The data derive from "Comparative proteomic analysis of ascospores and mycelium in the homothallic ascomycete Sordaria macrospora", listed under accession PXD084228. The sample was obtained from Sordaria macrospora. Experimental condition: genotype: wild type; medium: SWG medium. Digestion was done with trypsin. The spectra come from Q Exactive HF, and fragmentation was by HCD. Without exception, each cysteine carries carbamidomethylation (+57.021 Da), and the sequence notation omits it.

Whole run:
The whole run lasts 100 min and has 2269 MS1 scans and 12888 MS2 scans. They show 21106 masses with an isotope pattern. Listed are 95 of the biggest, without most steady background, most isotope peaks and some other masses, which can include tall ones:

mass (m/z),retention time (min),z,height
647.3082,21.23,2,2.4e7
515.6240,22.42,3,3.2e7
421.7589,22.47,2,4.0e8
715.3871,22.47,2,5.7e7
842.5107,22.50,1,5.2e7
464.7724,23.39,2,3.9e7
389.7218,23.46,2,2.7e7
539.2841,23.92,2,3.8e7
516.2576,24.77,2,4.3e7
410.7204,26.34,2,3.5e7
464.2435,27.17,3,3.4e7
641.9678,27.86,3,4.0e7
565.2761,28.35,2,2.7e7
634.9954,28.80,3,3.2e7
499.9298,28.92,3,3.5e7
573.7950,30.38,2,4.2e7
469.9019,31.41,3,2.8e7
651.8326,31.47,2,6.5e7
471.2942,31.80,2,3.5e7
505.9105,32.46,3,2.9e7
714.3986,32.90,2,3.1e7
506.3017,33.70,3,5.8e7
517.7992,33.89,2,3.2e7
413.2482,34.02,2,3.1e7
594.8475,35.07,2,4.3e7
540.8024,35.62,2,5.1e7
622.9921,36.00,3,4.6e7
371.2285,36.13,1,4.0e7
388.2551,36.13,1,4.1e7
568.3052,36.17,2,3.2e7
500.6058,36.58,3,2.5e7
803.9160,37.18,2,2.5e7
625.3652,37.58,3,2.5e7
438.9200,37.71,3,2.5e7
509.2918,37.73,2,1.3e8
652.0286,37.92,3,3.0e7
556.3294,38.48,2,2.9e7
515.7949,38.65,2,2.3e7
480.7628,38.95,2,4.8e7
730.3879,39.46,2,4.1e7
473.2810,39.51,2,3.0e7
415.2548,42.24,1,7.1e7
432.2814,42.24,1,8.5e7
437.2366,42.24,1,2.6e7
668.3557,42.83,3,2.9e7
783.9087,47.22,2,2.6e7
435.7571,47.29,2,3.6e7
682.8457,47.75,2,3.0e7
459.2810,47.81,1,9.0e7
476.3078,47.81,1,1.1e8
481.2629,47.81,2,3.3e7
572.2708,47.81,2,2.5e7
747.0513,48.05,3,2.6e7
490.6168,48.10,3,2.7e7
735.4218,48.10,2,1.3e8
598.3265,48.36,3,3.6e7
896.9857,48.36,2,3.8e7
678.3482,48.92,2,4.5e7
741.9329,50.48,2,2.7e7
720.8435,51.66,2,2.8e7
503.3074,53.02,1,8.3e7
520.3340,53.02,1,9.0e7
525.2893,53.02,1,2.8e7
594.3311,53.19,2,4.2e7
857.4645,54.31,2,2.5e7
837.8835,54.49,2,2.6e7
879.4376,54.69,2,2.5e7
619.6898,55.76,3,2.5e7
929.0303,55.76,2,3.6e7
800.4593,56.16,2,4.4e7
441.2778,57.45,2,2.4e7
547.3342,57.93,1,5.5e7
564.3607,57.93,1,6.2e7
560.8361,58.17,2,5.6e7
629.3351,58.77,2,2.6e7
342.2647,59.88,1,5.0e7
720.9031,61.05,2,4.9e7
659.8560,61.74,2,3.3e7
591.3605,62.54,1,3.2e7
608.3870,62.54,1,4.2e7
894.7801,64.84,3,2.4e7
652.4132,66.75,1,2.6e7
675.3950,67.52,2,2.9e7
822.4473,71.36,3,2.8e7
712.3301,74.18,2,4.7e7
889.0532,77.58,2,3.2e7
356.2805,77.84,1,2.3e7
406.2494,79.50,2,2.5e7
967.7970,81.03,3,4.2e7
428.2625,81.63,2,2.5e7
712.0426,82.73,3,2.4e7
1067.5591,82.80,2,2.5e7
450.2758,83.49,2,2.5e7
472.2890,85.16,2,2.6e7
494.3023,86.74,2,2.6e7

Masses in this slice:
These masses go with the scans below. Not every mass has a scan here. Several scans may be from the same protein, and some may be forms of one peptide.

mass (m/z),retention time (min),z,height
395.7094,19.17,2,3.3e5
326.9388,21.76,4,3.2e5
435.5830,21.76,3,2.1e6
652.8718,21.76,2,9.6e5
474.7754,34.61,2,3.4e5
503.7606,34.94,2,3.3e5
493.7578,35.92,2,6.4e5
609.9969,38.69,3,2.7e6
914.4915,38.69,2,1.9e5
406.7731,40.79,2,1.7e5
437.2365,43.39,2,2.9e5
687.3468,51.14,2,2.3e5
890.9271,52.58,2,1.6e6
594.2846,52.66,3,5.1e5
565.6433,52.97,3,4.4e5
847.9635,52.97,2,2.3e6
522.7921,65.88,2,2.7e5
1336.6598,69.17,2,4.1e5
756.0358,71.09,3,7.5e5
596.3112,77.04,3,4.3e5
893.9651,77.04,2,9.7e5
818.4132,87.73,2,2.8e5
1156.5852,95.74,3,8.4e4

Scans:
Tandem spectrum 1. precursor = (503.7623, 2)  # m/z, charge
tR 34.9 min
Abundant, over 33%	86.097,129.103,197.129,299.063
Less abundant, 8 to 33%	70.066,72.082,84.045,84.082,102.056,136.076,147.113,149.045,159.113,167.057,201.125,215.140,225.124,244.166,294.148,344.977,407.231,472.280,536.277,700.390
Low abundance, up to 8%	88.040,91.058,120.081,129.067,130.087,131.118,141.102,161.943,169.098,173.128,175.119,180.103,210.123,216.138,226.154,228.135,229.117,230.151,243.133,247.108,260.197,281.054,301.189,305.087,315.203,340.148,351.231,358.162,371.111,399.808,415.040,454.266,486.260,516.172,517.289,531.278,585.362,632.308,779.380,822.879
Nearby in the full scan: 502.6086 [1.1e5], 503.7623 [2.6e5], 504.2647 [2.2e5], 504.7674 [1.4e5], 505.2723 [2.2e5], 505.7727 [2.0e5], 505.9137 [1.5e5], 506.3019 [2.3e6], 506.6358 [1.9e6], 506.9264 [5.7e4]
Putative IDs:
  ELDIELM(+15.99)K, almost certain, 99%
Explained peaks: 147.113 -> y1 +K; 294.148 -> y2 +M(+15.99); 407.231 -> y3 +L; 536.277 -> y4 +E; 243.133 -> b2 +EL; 358.162 -> b3 +D; 129.103 -> y1-H2O; 130.087 -> y1-NH3; 230.151 -> y2-CH4SO; 472.280 -> y4-CH4SO; 585.362 -> y5-CH4SO; 700.390 -> y6-CH4SO; 225.124 -> b2-H2O; 340.148 -> b3-H2O; 102.056 -> a1; 215.140 -> a2; 84.045 -> imm. E-H2O; 84.082 -> imm. K-NH3; 86.097 -> imm. L/I; 88.040 -> imm. D

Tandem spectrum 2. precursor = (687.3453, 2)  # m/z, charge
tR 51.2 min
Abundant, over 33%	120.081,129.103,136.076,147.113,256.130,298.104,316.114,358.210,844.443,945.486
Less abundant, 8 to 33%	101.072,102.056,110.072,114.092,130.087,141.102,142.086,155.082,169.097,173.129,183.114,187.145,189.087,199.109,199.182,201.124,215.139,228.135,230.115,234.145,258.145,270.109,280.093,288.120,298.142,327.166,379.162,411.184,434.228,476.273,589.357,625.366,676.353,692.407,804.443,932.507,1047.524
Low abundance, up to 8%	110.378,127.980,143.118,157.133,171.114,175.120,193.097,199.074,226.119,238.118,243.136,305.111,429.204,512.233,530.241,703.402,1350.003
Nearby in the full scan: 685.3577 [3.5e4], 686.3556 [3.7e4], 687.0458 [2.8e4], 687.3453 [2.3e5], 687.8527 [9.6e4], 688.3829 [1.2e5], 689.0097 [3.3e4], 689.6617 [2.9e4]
Putative IDs:
  (+27.99)-ADTLTPAELAESK, highly likely, 85%
Explained peaks: 147.113 -> y1 +K; 234.145 -> y2 +S; 434.228 -> y4 +AE; 676.353 -> y6 +EL; 844.443 -> y8 +PA; 945.486 -> y9 +T; 316.114 -> b3 +(+27.99)-ADT; 429.204 -> b4 +L; 530.241 -> b5 +T; 129.103 -> y1-H2O; 130.087 -> y1-NH3; 298.104 -> b3-H2O; 411.184 -> b4-H2O; 512.233 -> b5-H2O; 288.120 -> a3; 298.142 -> int PAE; 102.056 -> imm. E

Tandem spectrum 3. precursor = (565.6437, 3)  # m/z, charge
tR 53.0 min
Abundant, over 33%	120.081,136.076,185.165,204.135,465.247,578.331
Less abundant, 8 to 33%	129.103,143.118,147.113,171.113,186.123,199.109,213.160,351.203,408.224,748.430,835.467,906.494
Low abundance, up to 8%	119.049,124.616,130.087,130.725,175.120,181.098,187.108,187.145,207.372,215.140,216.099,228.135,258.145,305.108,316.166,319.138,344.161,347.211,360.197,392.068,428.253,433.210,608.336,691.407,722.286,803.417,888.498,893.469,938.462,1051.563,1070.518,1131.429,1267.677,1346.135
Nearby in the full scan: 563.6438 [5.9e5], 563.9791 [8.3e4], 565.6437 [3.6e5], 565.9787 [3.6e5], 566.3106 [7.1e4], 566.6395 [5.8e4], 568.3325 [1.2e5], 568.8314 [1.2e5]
Putative IDs:
  LVSQPTYASGLIGGFGK, almost certain, 99%
Explained peaks: 147.113 -> y1 +K; 204.135 -> y2 +G; 351.203 -> y3 +F; 408.224 -> y4 +G; 465.247 -> y5 +G; 578.331 -> y6 +I; 691.407 -> y7 +L; 748.430 -> y8 +G; 835.467 -> y9 +S; 906.494 -> y10 +A; 1267.677 -> y13 +PTY; 213.160 -> b2 +LV; 428.253 -> b4 +SQ; 129.103 -> y1-H2O; 130.087 -> y1-NH3; 186.123 -> y2-H2O; 187.108 -> y2-NH3; 888.498 -> y10-H2O; 1051.563 -> y11-H2O; 608.336 -> b6-H2O; 185.165 -> a2; 143.118 -> int GL-CO; 171.113 -> int GL; 181.098 -> int PT-H2O; 199.109 -> int PT; 216.099 -> int SQ; 228.135 -> int IGG; 258.145 -> int SGL; 319.138 -> int GGFG; 433.210 -> int PTYA; 120.081 -> imm. F; 136.076 -> imm. Y

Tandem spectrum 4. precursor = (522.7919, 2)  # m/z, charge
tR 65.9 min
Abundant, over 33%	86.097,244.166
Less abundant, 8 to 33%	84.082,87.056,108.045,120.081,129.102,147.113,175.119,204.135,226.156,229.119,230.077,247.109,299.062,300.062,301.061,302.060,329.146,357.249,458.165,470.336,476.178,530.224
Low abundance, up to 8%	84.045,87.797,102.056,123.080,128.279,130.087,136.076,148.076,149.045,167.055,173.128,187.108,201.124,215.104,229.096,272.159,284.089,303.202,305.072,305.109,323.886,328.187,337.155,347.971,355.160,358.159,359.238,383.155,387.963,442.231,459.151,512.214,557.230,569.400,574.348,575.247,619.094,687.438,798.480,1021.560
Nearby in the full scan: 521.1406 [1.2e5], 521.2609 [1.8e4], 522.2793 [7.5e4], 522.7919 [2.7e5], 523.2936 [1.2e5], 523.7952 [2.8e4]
Putative IDs:
  (+27.99)-FANDVILPK, highly likely, 85%
Explained peaks: 147.113 -> y1 +K; 244.166 -> y2 +P; 357.249 -> y3 +L; 470.336 -> y4 +I; 569.400 -> y5 +V; 798.480 -> y7 +ND; 247.109 -> b2 +(+27.99)-FA; 476.178 -> b4 +ND; 575.247 -> b5 +V; 129.102 -> y1-H2O; 130.087 -> y1-NH3; 226.156 -> y2-H2O; 229.096 -> b2-H2O; 458.165 -> b4-H2O; 459.151 -> b4-NH3; 148.076 -> a1; 187.108 -> int DV-CO; 215.104 -> int DV; 230.077 -> int ND; 328.187 -> int DVI; 329.146 -> int NDV; 442.231 -> int NDVI; 84.082 -> imm. K-NH3; 86.097 -> imm. L/I; 87.056 -> imm. N; 120.081 -> imm. F

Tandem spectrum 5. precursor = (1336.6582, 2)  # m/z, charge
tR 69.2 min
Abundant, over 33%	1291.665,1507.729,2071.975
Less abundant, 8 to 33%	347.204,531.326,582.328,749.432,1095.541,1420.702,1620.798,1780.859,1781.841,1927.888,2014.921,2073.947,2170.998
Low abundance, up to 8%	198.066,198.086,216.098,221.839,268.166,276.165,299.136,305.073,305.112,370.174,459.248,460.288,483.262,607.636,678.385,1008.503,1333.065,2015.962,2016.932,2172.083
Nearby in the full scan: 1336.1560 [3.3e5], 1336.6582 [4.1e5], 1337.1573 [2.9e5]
Putative IDs:
  LATNTVGSFCLSEPVSGSDAFALATR with an M+1 precursor, almost certain, 99%
Explained peaks: 276.165 -> y2 +TR; 347.204 -> y3 +A; 460.288 -> y4 +L; 531.326 -> y5 +A; 678.385 -> y6 +F; 749.432 -> y7 +A; 1008.503 -> y10 +GSD; 1095.541 -> y11 +S; 1291.665 -> y13 +PV; 1420.702 -> y14 +E; 1507.729 -> y15 +S; 1620.798 -> y16 +L; 1780.859 -> y17 +C; 1927.888 -> y18 +F; 2014.921 -> y19 +S; 2071.975 -> y20 +G; 268.166 -> b3-H2O; 483.262 -> b5-H2O; 582.328 -> b6-H2O; 198.086 -> int TN-H2O; 216.098 -> int TN

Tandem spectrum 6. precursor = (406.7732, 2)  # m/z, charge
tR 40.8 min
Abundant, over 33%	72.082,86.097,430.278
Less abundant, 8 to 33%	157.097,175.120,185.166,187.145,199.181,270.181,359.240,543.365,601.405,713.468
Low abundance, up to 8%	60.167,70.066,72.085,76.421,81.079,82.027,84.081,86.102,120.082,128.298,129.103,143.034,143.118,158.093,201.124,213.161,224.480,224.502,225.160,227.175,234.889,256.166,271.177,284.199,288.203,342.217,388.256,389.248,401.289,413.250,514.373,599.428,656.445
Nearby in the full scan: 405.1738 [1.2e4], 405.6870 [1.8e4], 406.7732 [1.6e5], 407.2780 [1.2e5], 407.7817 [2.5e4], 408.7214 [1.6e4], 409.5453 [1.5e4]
Putative IDs:
  VGLLAALR, almost certain, 99%
Explained peaks: 175.120 -> y1 +R; 288.203 -> y2 +L; 359.240 -> y3 +A; 430.278 -> y4 +A; 543.365 -> y5 +L; 656.445 -> y6 +L; 713.468 -> y7 +G; 157.097 -> b2 +VG; 270.181 -> b3 +L; 158.093 -> y1-NH3; 271.177 -> y2-NH3; 342.217 -> y3-NH3; 413.250 -> y4-NH3; 129.103 -> a2; 199.181 -> int LL-CO; 227.175 -> int LL; 256.166 -> int LAA; 284.199 -> int GLL; 72.082 -> imm. V; 86.097 -> imm. L/I

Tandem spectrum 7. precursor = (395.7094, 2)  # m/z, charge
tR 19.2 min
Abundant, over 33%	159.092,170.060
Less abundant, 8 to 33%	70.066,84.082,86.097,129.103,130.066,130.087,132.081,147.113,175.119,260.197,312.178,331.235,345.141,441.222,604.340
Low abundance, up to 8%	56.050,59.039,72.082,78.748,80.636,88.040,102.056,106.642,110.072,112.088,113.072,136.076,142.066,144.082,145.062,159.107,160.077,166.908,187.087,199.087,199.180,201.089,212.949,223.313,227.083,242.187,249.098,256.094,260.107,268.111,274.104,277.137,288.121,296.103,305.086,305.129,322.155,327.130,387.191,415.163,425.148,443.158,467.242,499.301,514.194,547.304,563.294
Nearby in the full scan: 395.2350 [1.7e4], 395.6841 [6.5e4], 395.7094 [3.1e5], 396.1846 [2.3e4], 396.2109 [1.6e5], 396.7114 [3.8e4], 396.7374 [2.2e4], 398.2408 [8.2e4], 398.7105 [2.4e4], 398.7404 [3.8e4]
Putative IDs:
  WGSEALK, almost certain, 98%
Explained peaks: 147.113 -> y1 +K; 260.197 -> y2 +L; 331.235 -> y3 +A; 547.304 -> y5 +SE; 604.340 -> y6 +G; 129.103 -> y1-H2O; 130.087 -> y1-NH3; 242.187 -> y2-H2O; 387.191 -> precursor-NH3 2+; 256.094 -> int GSE-H2O; 274.104 -> int GSE; 288.121 -> int SEA; 345.141 -> int GSEA; 84.082 -> imm. K-NH3; 86.097 -> imm. L/I; 102.056 -> imm. E; 159.092 -> imm. W

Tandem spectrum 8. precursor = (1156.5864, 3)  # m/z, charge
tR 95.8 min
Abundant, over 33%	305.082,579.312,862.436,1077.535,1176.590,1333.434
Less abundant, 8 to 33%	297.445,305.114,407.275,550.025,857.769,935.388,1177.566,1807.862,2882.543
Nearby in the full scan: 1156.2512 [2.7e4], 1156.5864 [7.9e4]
Putative IDs:
  DMSDSAQTVVNLGSGLIAGFAAAIVSQPADTMLSK with an M+2 precursor, about even, 55%
Explained peaks: 579.312 -> y5; 862.436 -> y8 +PAD; 1077.535 -> y10 +SQ; 1176.590 -> y11 +V; 935.388 -> b9

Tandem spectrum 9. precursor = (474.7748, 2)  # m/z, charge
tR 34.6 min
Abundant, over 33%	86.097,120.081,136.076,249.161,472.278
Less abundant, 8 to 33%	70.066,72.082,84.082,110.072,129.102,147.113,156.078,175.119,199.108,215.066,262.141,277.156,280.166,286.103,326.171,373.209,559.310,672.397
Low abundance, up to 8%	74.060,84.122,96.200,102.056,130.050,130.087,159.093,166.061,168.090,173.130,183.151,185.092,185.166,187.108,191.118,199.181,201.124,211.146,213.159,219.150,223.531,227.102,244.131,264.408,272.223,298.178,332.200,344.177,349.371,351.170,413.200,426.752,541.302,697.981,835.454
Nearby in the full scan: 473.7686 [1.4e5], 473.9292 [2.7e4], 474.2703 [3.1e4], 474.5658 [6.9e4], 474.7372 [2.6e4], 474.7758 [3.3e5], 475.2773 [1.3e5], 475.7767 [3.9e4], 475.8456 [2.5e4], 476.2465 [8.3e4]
Putative IDs:
  LYLSPLDK, almost certain, 99%
Explained peaks: 147.113 -> y1 +K; 262.141 -> y2 +D; 472.278 -> y4 +PL; 559.310 -> y5 +S; 672.397 -> y6 +L; 835.454 -> y7 +Y; 277.156 -> b2 +LY; 129.102 -> y1-H2O; 130.087 -> y1-NH3; 244.131 -> y2-H2O; 541.302 -> y5-H2O; 249.161 -> a2; 173.130 -> int LS-CO; 183.151 -> int PL-CO; 185.092 -> int SP; 201.124 -> int LS; 211.146 -> int PL; 280.166 -> int LSP-H2O; 298.178 -> int LSP; 326.171 -> int PLD; 70.066 -> imm. P; 84.082 -> imm. K-NH3; 86.097 -> imm. L/I; 136.076 -> imm. Y

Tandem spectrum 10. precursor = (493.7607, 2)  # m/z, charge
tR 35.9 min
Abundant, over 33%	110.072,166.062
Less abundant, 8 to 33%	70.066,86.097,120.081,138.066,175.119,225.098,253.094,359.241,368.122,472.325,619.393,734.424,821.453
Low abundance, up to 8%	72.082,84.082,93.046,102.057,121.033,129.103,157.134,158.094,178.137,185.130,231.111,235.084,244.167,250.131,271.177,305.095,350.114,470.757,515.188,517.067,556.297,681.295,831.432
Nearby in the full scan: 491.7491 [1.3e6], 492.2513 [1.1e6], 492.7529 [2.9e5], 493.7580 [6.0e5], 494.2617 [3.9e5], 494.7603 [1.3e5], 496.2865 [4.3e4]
Putative IDs:
  (+27.99)-HSDFLAIR, highly likely, 85%
Explained peaks: 175.119 -> y1 +R; 359.241 -> y3 +AI; 472.325 -> y4 +L; 619.393 -> y5 +F; 734.424 -> y6 +D; 821.453 -> y7 +S; 166.062 -> b1 +(+27.99)-H; 253.094 -> b2 +S; 368.122 -> b3 +D; 515.188 -> b4 +F; 158.094 -> y1-NH3; 271.177 -> y2-NH3; 235.084 -> b2-H2O; 350.114 -> b3-H2O; 681.295 -> b6-H2O; 138.066 -> a1; 225.098 -> a2; 157.134 -> int LA-CO; 185.130 -> int LA; 86.097 -> imm. L/I; 110.072 -> imm. H; 120.081 -> imm. F

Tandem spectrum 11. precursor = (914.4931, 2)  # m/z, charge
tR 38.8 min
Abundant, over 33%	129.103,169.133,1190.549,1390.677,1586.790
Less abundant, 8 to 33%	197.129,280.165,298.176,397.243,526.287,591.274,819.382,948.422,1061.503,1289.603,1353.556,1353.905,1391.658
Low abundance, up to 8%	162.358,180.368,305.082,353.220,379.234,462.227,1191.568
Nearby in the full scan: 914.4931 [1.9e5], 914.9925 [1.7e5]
Putative IDs:
  IKPVTVELELDEEGTR, almost certain, 99%
Explained peaks: 462.227 -> y4; 591.274 -> y5 +E; 819.382 -> y7 +LD; 948.422 -> y8 +E; 1061.503 -> y9 +L; 1190.549 -> y10 +E; 1289.603 -> y11 +V; 1390.677 -> y12 +T; 1586.790 -> y14 +PV; 169.133 -> int PV-CO; 197.129 -> int PV; 280.165 -> int PVT-H2O; 298.176 -> int PVT; 397.243 -> int PVTV; 526.287 -> int PVTVE

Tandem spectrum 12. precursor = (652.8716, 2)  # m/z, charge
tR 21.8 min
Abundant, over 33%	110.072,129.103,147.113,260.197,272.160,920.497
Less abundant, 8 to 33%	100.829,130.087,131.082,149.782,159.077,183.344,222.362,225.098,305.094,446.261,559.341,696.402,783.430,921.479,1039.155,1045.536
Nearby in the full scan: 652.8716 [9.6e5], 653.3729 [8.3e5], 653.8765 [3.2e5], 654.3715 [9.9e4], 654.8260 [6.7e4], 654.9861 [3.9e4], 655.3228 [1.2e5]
Putative IDs:
  SALLHSHLADLK, almost certain, 99%
Explained peaks: 147.113 -> y1 +K; 260.197 -> y2 +L; 446.261 -> y4 +AD; 559.341 -> y5 +L; 696.402 -> y6 +H; 783.430 -> y7 +S; 920.497 -> y8 +H; 159.077 -> b2 +SA; 272.160 -> b3 +L; 1045.536 -> b10; 129.103 -> y1-H2O; 130.087 -> y1-NH3; 131.082 -> a2; 225.098 -> int HS; 110.072 -> imm. H

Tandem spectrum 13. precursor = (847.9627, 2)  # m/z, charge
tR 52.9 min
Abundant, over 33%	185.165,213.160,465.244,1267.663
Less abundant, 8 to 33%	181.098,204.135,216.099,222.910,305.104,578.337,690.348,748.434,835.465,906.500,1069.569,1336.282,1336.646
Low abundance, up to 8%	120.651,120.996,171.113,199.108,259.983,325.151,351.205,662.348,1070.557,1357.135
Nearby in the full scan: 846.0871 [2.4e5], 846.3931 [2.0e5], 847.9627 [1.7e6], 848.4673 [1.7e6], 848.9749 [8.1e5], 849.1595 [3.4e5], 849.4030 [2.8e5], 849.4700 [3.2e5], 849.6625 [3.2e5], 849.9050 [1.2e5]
The same neutral mass as scan 3, at another charge and at about the same time. The peaks in common include scan 3's y2, y3, y5, y6, y8, y9, y10 and y13.
Putative IDs:
  LVSQPTYASGLIGGFGK, almost certain, 99%
Explained peaks: 204.135 -> y2 +GK; 351.205 -> y3 +F; 465.244 -> y5 +GG; 578.337 -> y6 +I; 748.434 -> y8 +GL; 835.465 -> y9 +S; 906.500 -> y10 +A; 1069.569 -> y11 +Y; 1267.663 -> y13 +PT; 213.160 -> b2 +LV; 185.165 -> a2; 171.113 -> int GL; 181.098 -> int PT-H2O; 199.108 -> int PT; 216.099 -> int SQ

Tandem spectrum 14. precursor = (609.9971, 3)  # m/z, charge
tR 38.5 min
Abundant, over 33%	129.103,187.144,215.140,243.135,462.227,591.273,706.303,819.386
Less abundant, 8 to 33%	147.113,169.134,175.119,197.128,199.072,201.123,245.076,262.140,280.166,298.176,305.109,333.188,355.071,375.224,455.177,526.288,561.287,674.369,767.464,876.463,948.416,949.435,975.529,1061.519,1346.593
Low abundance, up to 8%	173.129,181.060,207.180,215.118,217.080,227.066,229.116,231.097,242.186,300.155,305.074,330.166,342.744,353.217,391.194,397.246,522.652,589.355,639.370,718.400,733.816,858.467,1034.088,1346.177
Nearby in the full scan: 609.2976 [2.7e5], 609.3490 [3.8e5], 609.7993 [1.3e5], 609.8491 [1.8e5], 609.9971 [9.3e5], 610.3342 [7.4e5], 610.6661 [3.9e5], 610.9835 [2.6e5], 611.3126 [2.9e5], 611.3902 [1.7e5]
The same neutral mass as scan 11, at another charge and at about the same time. Shared peaks include scan 11's y4, y5, y7, y8 and y9.
Putative IDs:
  IKPVTVELELDEEGTR, almost certain, 99%
Explained peaks: 175.119 -> y1 +R; 333.188 -> y3 +GT; 462.227 -> y4 +E; 591.273 -> y5 +E; 706.303 -> y6 +D; 819.386 -> y7 +L; 948.416 -> y8 +E; 1061.519 -> y9 +L; 242.186 -> b2 +IK; 767.464 -> b7; 280.166 -> int PVT-H2O; 298.176 -> int PVT; 330.166 -> int TVE; 397.246 -> int PVTV; 526.288 -> int PVTVE; 639.370 -> int PVTVEL

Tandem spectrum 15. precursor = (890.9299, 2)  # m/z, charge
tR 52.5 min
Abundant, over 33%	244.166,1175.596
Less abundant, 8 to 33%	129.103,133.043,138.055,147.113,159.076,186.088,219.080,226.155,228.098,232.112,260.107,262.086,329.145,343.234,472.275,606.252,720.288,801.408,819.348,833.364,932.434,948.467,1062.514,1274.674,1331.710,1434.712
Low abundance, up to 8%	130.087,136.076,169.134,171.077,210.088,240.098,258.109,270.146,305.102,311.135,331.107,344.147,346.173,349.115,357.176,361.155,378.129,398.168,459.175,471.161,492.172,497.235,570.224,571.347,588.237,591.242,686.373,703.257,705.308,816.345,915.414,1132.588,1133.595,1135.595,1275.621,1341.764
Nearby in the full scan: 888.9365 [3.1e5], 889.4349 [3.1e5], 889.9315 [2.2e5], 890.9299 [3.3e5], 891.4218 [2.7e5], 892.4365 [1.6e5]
Putative IDs:
  ASSTCVLNFDDVEVPK, almost certain, 99%
Explained peaks: 147.113 -> y1 +K; 244.166 -> y2 +P; 343.234 -> y3 +V; 472.275 -> y4 +E; 571.347 -> y5 +V; 686.373 -> y6 +D; 801.408 -> y7 +D; 948.467 -> y8 +F; 1062.514 -> y9 +N; 1175.596 -> y10 +L; 1274.674 -> y11 +V; 1434.712 -> y12 +C; 159.076 -> b2 +AS; 606.252 -> b6; 129.103 -> y1-H2O; 130.087 -> y1-NH3; 226.155 -> y2-H2O; 228.098 -> b3-H2O; 329.145 -> b4-H2O; 588.237 -> b6-H2O; 816.345 -> b8-NH3; 232.112 -> int CV-CO; 260.107 -> int CV; 262.086 -> int TC; 331.107 -> int STC-H2O; 344.147 -> int DVE; 349.115 -> int STC; 361.155 -> int TCV; 378.129 -> int FDD; 459.175 -> int DDVE; 492.172 -> int NFDD; 133.043 -> imm. C(cam)

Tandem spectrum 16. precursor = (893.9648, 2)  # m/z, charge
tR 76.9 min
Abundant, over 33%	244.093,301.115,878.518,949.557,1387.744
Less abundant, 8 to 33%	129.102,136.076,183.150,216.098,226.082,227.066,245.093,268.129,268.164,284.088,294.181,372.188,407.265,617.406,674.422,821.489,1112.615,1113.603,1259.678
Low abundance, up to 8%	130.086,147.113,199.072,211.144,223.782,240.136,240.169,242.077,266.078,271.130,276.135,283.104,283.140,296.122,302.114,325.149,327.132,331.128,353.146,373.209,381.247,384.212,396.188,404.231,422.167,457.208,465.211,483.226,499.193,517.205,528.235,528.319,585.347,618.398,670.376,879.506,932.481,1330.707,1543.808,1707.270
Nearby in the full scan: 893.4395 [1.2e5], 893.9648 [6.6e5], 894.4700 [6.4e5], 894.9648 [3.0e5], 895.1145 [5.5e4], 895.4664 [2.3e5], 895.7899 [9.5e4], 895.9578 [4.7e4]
Putative IDs:
  NEGVGAFYAGFGPILFK, almost certain, 99%
Explained peaks: 147.113 -> y1 +K; 294.181 -> y2 +F; 407.265 -> y3 +L; 617.406 -> y5 +PI; 674.422 -> y6 +G; 821.489 -> y7 +F; 878.518 -> y8 +G; 949.557 -> y9 +A; 1112.615 -> y10 +Y; 1259.678 -> y11 +F; 1330.707 -> y12 +A; 1387.744 -> y13 +G; 1543.808 -> y15 +GV; 244.093 -> b2 +NE; 301.115 -> b3 +G; 457.208 -> b5 +VG; 528.235 -> b6 +A; 129.102 -> y1-H2O; 130.086 -> y1-NH3; 226.082 -> b2-H2O; 227.066 -> b2-NH3; 283.104 -> b3-H2O; 284.088 -> b3-NH3; 216.098 -> a2; 183.150 -> int PI-CO; 211.144 -> int PI; 268.164 -> int GPI; 276.135 -> int GAF; 381.247 -> int GPIL; 136.076 -> imm. Y

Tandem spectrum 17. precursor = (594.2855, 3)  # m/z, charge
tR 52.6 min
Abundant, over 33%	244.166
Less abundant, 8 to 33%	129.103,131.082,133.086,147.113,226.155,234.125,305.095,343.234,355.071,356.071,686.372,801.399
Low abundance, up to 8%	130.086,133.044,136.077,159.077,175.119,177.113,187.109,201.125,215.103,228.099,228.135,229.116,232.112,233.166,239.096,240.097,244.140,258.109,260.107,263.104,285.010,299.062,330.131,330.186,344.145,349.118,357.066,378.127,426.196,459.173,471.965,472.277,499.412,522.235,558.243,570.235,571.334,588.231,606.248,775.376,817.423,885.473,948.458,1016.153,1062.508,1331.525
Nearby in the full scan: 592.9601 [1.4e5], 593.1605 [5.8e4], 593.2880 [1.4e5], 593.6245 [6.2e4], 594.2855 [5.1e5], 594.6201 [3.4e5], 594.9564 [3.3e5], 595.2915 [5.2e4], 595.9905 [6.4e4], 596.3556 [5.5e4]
Same neutral mass as scan 15, in a different charge state and at about the same time. Recurring here: that scan's y1, y2, y3, y4, y6, y7, y8 and y9.
Putative IDs:
  ASSTCVLNFDDVEVPK, almost certain, 99%
Explained peaks: 147.113 -> y1 +K; 244.166 -> y2 +P; 343.234 -> y3 +V; 472.277 -> y4 +E; 686.372 -> y6 +DV; 801.399 -> y7 +D; 948.458 -> y8 +F; 1062.508 -> y9 +N; 159.077 -> b2 +AS; 606.248 -> b6; 129.103 -> y1-H2O; 130.086 -> y1-NH3; 226.155 -> y2-H2O; 228.099 -> b3-H2O; 131.082 -> a2; 187.109 -> int DV-CO; 201.125 -> int VE-CO; 215.103 -> int DV; 228.135 -> int LN; 229.116 -> int VE; 232.112 -> int CV-CO; 260.107 -> int CV; 263.104 -> int FD; 330.131 -> int DDV; 344.145 -> int DVE; 349.118 -> int STC; 378.127 -> int FDD; 459.173 -> int DDVE; 133.044 -> imm. C(cam)

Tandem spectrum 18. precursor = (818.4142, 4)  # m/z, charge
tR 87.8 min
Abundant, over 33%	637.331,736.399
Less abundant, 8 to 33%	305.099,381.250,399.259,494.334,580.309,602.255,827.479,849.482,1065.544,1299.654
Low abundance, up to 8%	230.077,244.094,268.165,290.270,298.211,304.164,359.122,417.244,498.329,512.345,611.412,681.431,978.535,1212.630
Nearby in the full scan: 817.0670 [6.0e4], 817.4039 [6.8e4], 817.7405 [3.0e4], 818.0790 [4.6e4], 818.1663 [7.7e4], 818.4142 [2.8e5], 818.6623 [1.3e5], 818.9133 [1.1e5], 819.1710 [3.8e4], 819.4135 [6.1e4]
Putative IDs:
  IALTIVDTPGFGDQIDNEASFSEIVGYLER with an M+1 precursor, highly likely, 90%
  IALTIVDTPGFGDQIDN(+0.98)EASFSEIVGYLER, less likely, 5%
A deamidated peptide is hard to tell from a heavier isotope of the unmodified one.
Explained peaks (top candidate): 304.164 -> y2 +ER; 417.244 -> y3 +L; 580.309 -> y4 +Y; 637.331 -> y5 +G; 736.399 -> y6 +V; 849.482 -> y7 +I; 978.535 -> y8 +E; 1065.544 -> y9 +S; 1212.630 -> y10 +F; 1299.654 -> y11 +S; 298.211 -> b3 +IAL; 399.259 -> b4 +T; 512.345 -> b5 +I; 611.412 -> b6 +V; 827.479 -> b8 +DT; 381.250 -> b4-H2O; 494.334 -> b5-H2O; 230.077 -> int DN; 244.094 -> int DQ; 359.122 -> int DNE; 602.255 -> int PGFGDQ

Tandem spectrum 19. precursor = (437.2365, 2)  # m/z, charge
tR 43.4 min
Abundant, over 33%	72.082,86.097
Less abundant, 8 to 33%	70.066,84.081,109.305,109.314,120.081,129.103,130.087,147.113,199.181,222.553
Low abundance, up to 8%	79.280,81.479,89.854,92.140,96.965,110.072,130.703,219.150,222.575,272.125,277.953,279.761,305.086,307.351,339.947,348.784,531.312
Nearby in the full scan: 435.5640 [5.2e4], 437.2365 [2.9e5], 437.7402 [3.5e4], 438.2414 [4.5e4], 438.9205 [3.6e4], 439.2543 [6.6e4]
Putative IDs: no reliable match

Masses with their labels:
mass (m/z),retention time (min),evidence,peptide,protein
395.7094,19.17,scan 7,WGSEALK,short-chain 2-methylacyl-CoA dehydrogenase (A0A8S8ZVA9)
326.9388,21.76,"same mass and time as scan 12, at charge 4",SALLHSHLADLK,Septin-type G domain-containing protein (A0A8S8ZEW2)
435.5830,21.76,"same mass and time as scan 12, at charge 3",SALLHSHLADLK,Septin-type G domain-containing protein (A0A8S8ZEW2)
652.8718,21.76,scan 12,SALLHSHLADLK,Septin-type G domain-containing protein (A0A8S8ZEW2)
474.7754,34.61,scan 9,LYLSPLDK,Methyltransferase (A0A8S9A429)
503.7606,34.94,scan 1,ELDIELM(+15.99)K,Septin-type G domain-containing protein (A0A8S8ZEW2)
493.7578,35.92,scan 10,(+27.99)-HSDFLAIR,Septin-type G domain-containing protein (A0A8S8ZEW2)
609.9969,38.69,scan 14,IKPVTVELELDEEGTR,Septin-type G domain-containing protein (A0A8S8ZEW2)
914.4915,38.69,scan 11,IKPVTVELELDEEGTR,Septin-type G domain-containing protein (A0A8S8ZEW2)
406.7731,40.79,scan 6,VGLLAALR,Phosphoacetylglucosamine mutase (A0A8S8ZSI7)
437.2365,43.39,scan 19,unknown,-
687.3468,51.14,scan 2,(+27.99)-ADTLTPAELAESK,Septin-type G domain-containing protein (A0A8S8ZEW2)
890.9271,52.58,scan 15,ASSTCVLNFDDVEVPK,short-chain 2-methylacyl-CoA dehydrogenase (A0A8S8ZVA9)
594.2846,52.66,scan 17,ASSTCVLNFDDVEVPK,short-chain 2-methylacyl-CoA dehydrogenase (A0A8S8ZVA9)
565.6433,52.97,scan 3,LVSQPTYASGLIGGFGK,Mitochondrial phosphate carrier protein (A0A8S8ZS97)
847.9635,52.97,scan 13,LVSQPTYASGLIGGFGK,Mitochondrial phosphate carrier protein (A0A8S8ZS97)
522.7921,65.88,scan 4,(+27.99)-FANDVILPK,short-chain 2-methylacyl-CoA dehydrogenase (A0A8S8ZVA9)
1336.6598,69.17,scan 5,LATNTVGSFCLSEPVSGSDAFALATR with an M+1 precursor,short-chain 2-methylacyl-CoA dehydrogenase (A0A8S8ZVA9)
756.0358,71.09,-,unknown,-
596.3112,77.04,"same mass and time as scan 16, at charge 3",NEGVGAFYAGFGPILFK,Mitochondrial phosphate carrier protein (A0A8S8ZS97)
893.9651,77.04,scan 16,NEGVGAFYAGFGPILFK,Mitochondrial phosphate carrier protein (A0A8S8ZS97)
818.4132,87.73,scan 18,IALTIVDTPGFGDQIDNEASFSEIVGYLER with an M+1 precursor,Septin-type G domain-containing protein (A0A8S8ZEW2)
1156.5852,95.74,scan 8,DMSDSAQTVVNLGSGLIAGFAAAIVSQPADTMLSK with an M+2 precursor (uncertain),"Mitochondrial phosphate carrier protein (A0A8S8ZS97), if the peptide is right"

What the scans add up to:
- Scans 1, 2, 10, 11, 12, 14 and 18: 6 peptides of Septin-type G domain-containing protein (SMACR_06002, A0A8S8ZEW2). These scans cover residues 64-109, 148-155, 170-182 and 256-275 of its 390 residues.
- Scans 3, 13 and 16: 2 peptides of Mitochondrial phosphate carrier protein (SMACR_04143, A0A8S8ZS97). These scans cover residues 155-171 and 175-191 of its 319 residues. Scan 8 may belong here too.
- Scans 4, 5, 7, 15 and 17: 4 peptides of short-chain 2-methylacyl-CoA dehydrogenase (SMACR_04665, A0A8S8ZVA9). These scans cover residues 69-77, 151-157, 164-189 and 255-270 of its 418 residues.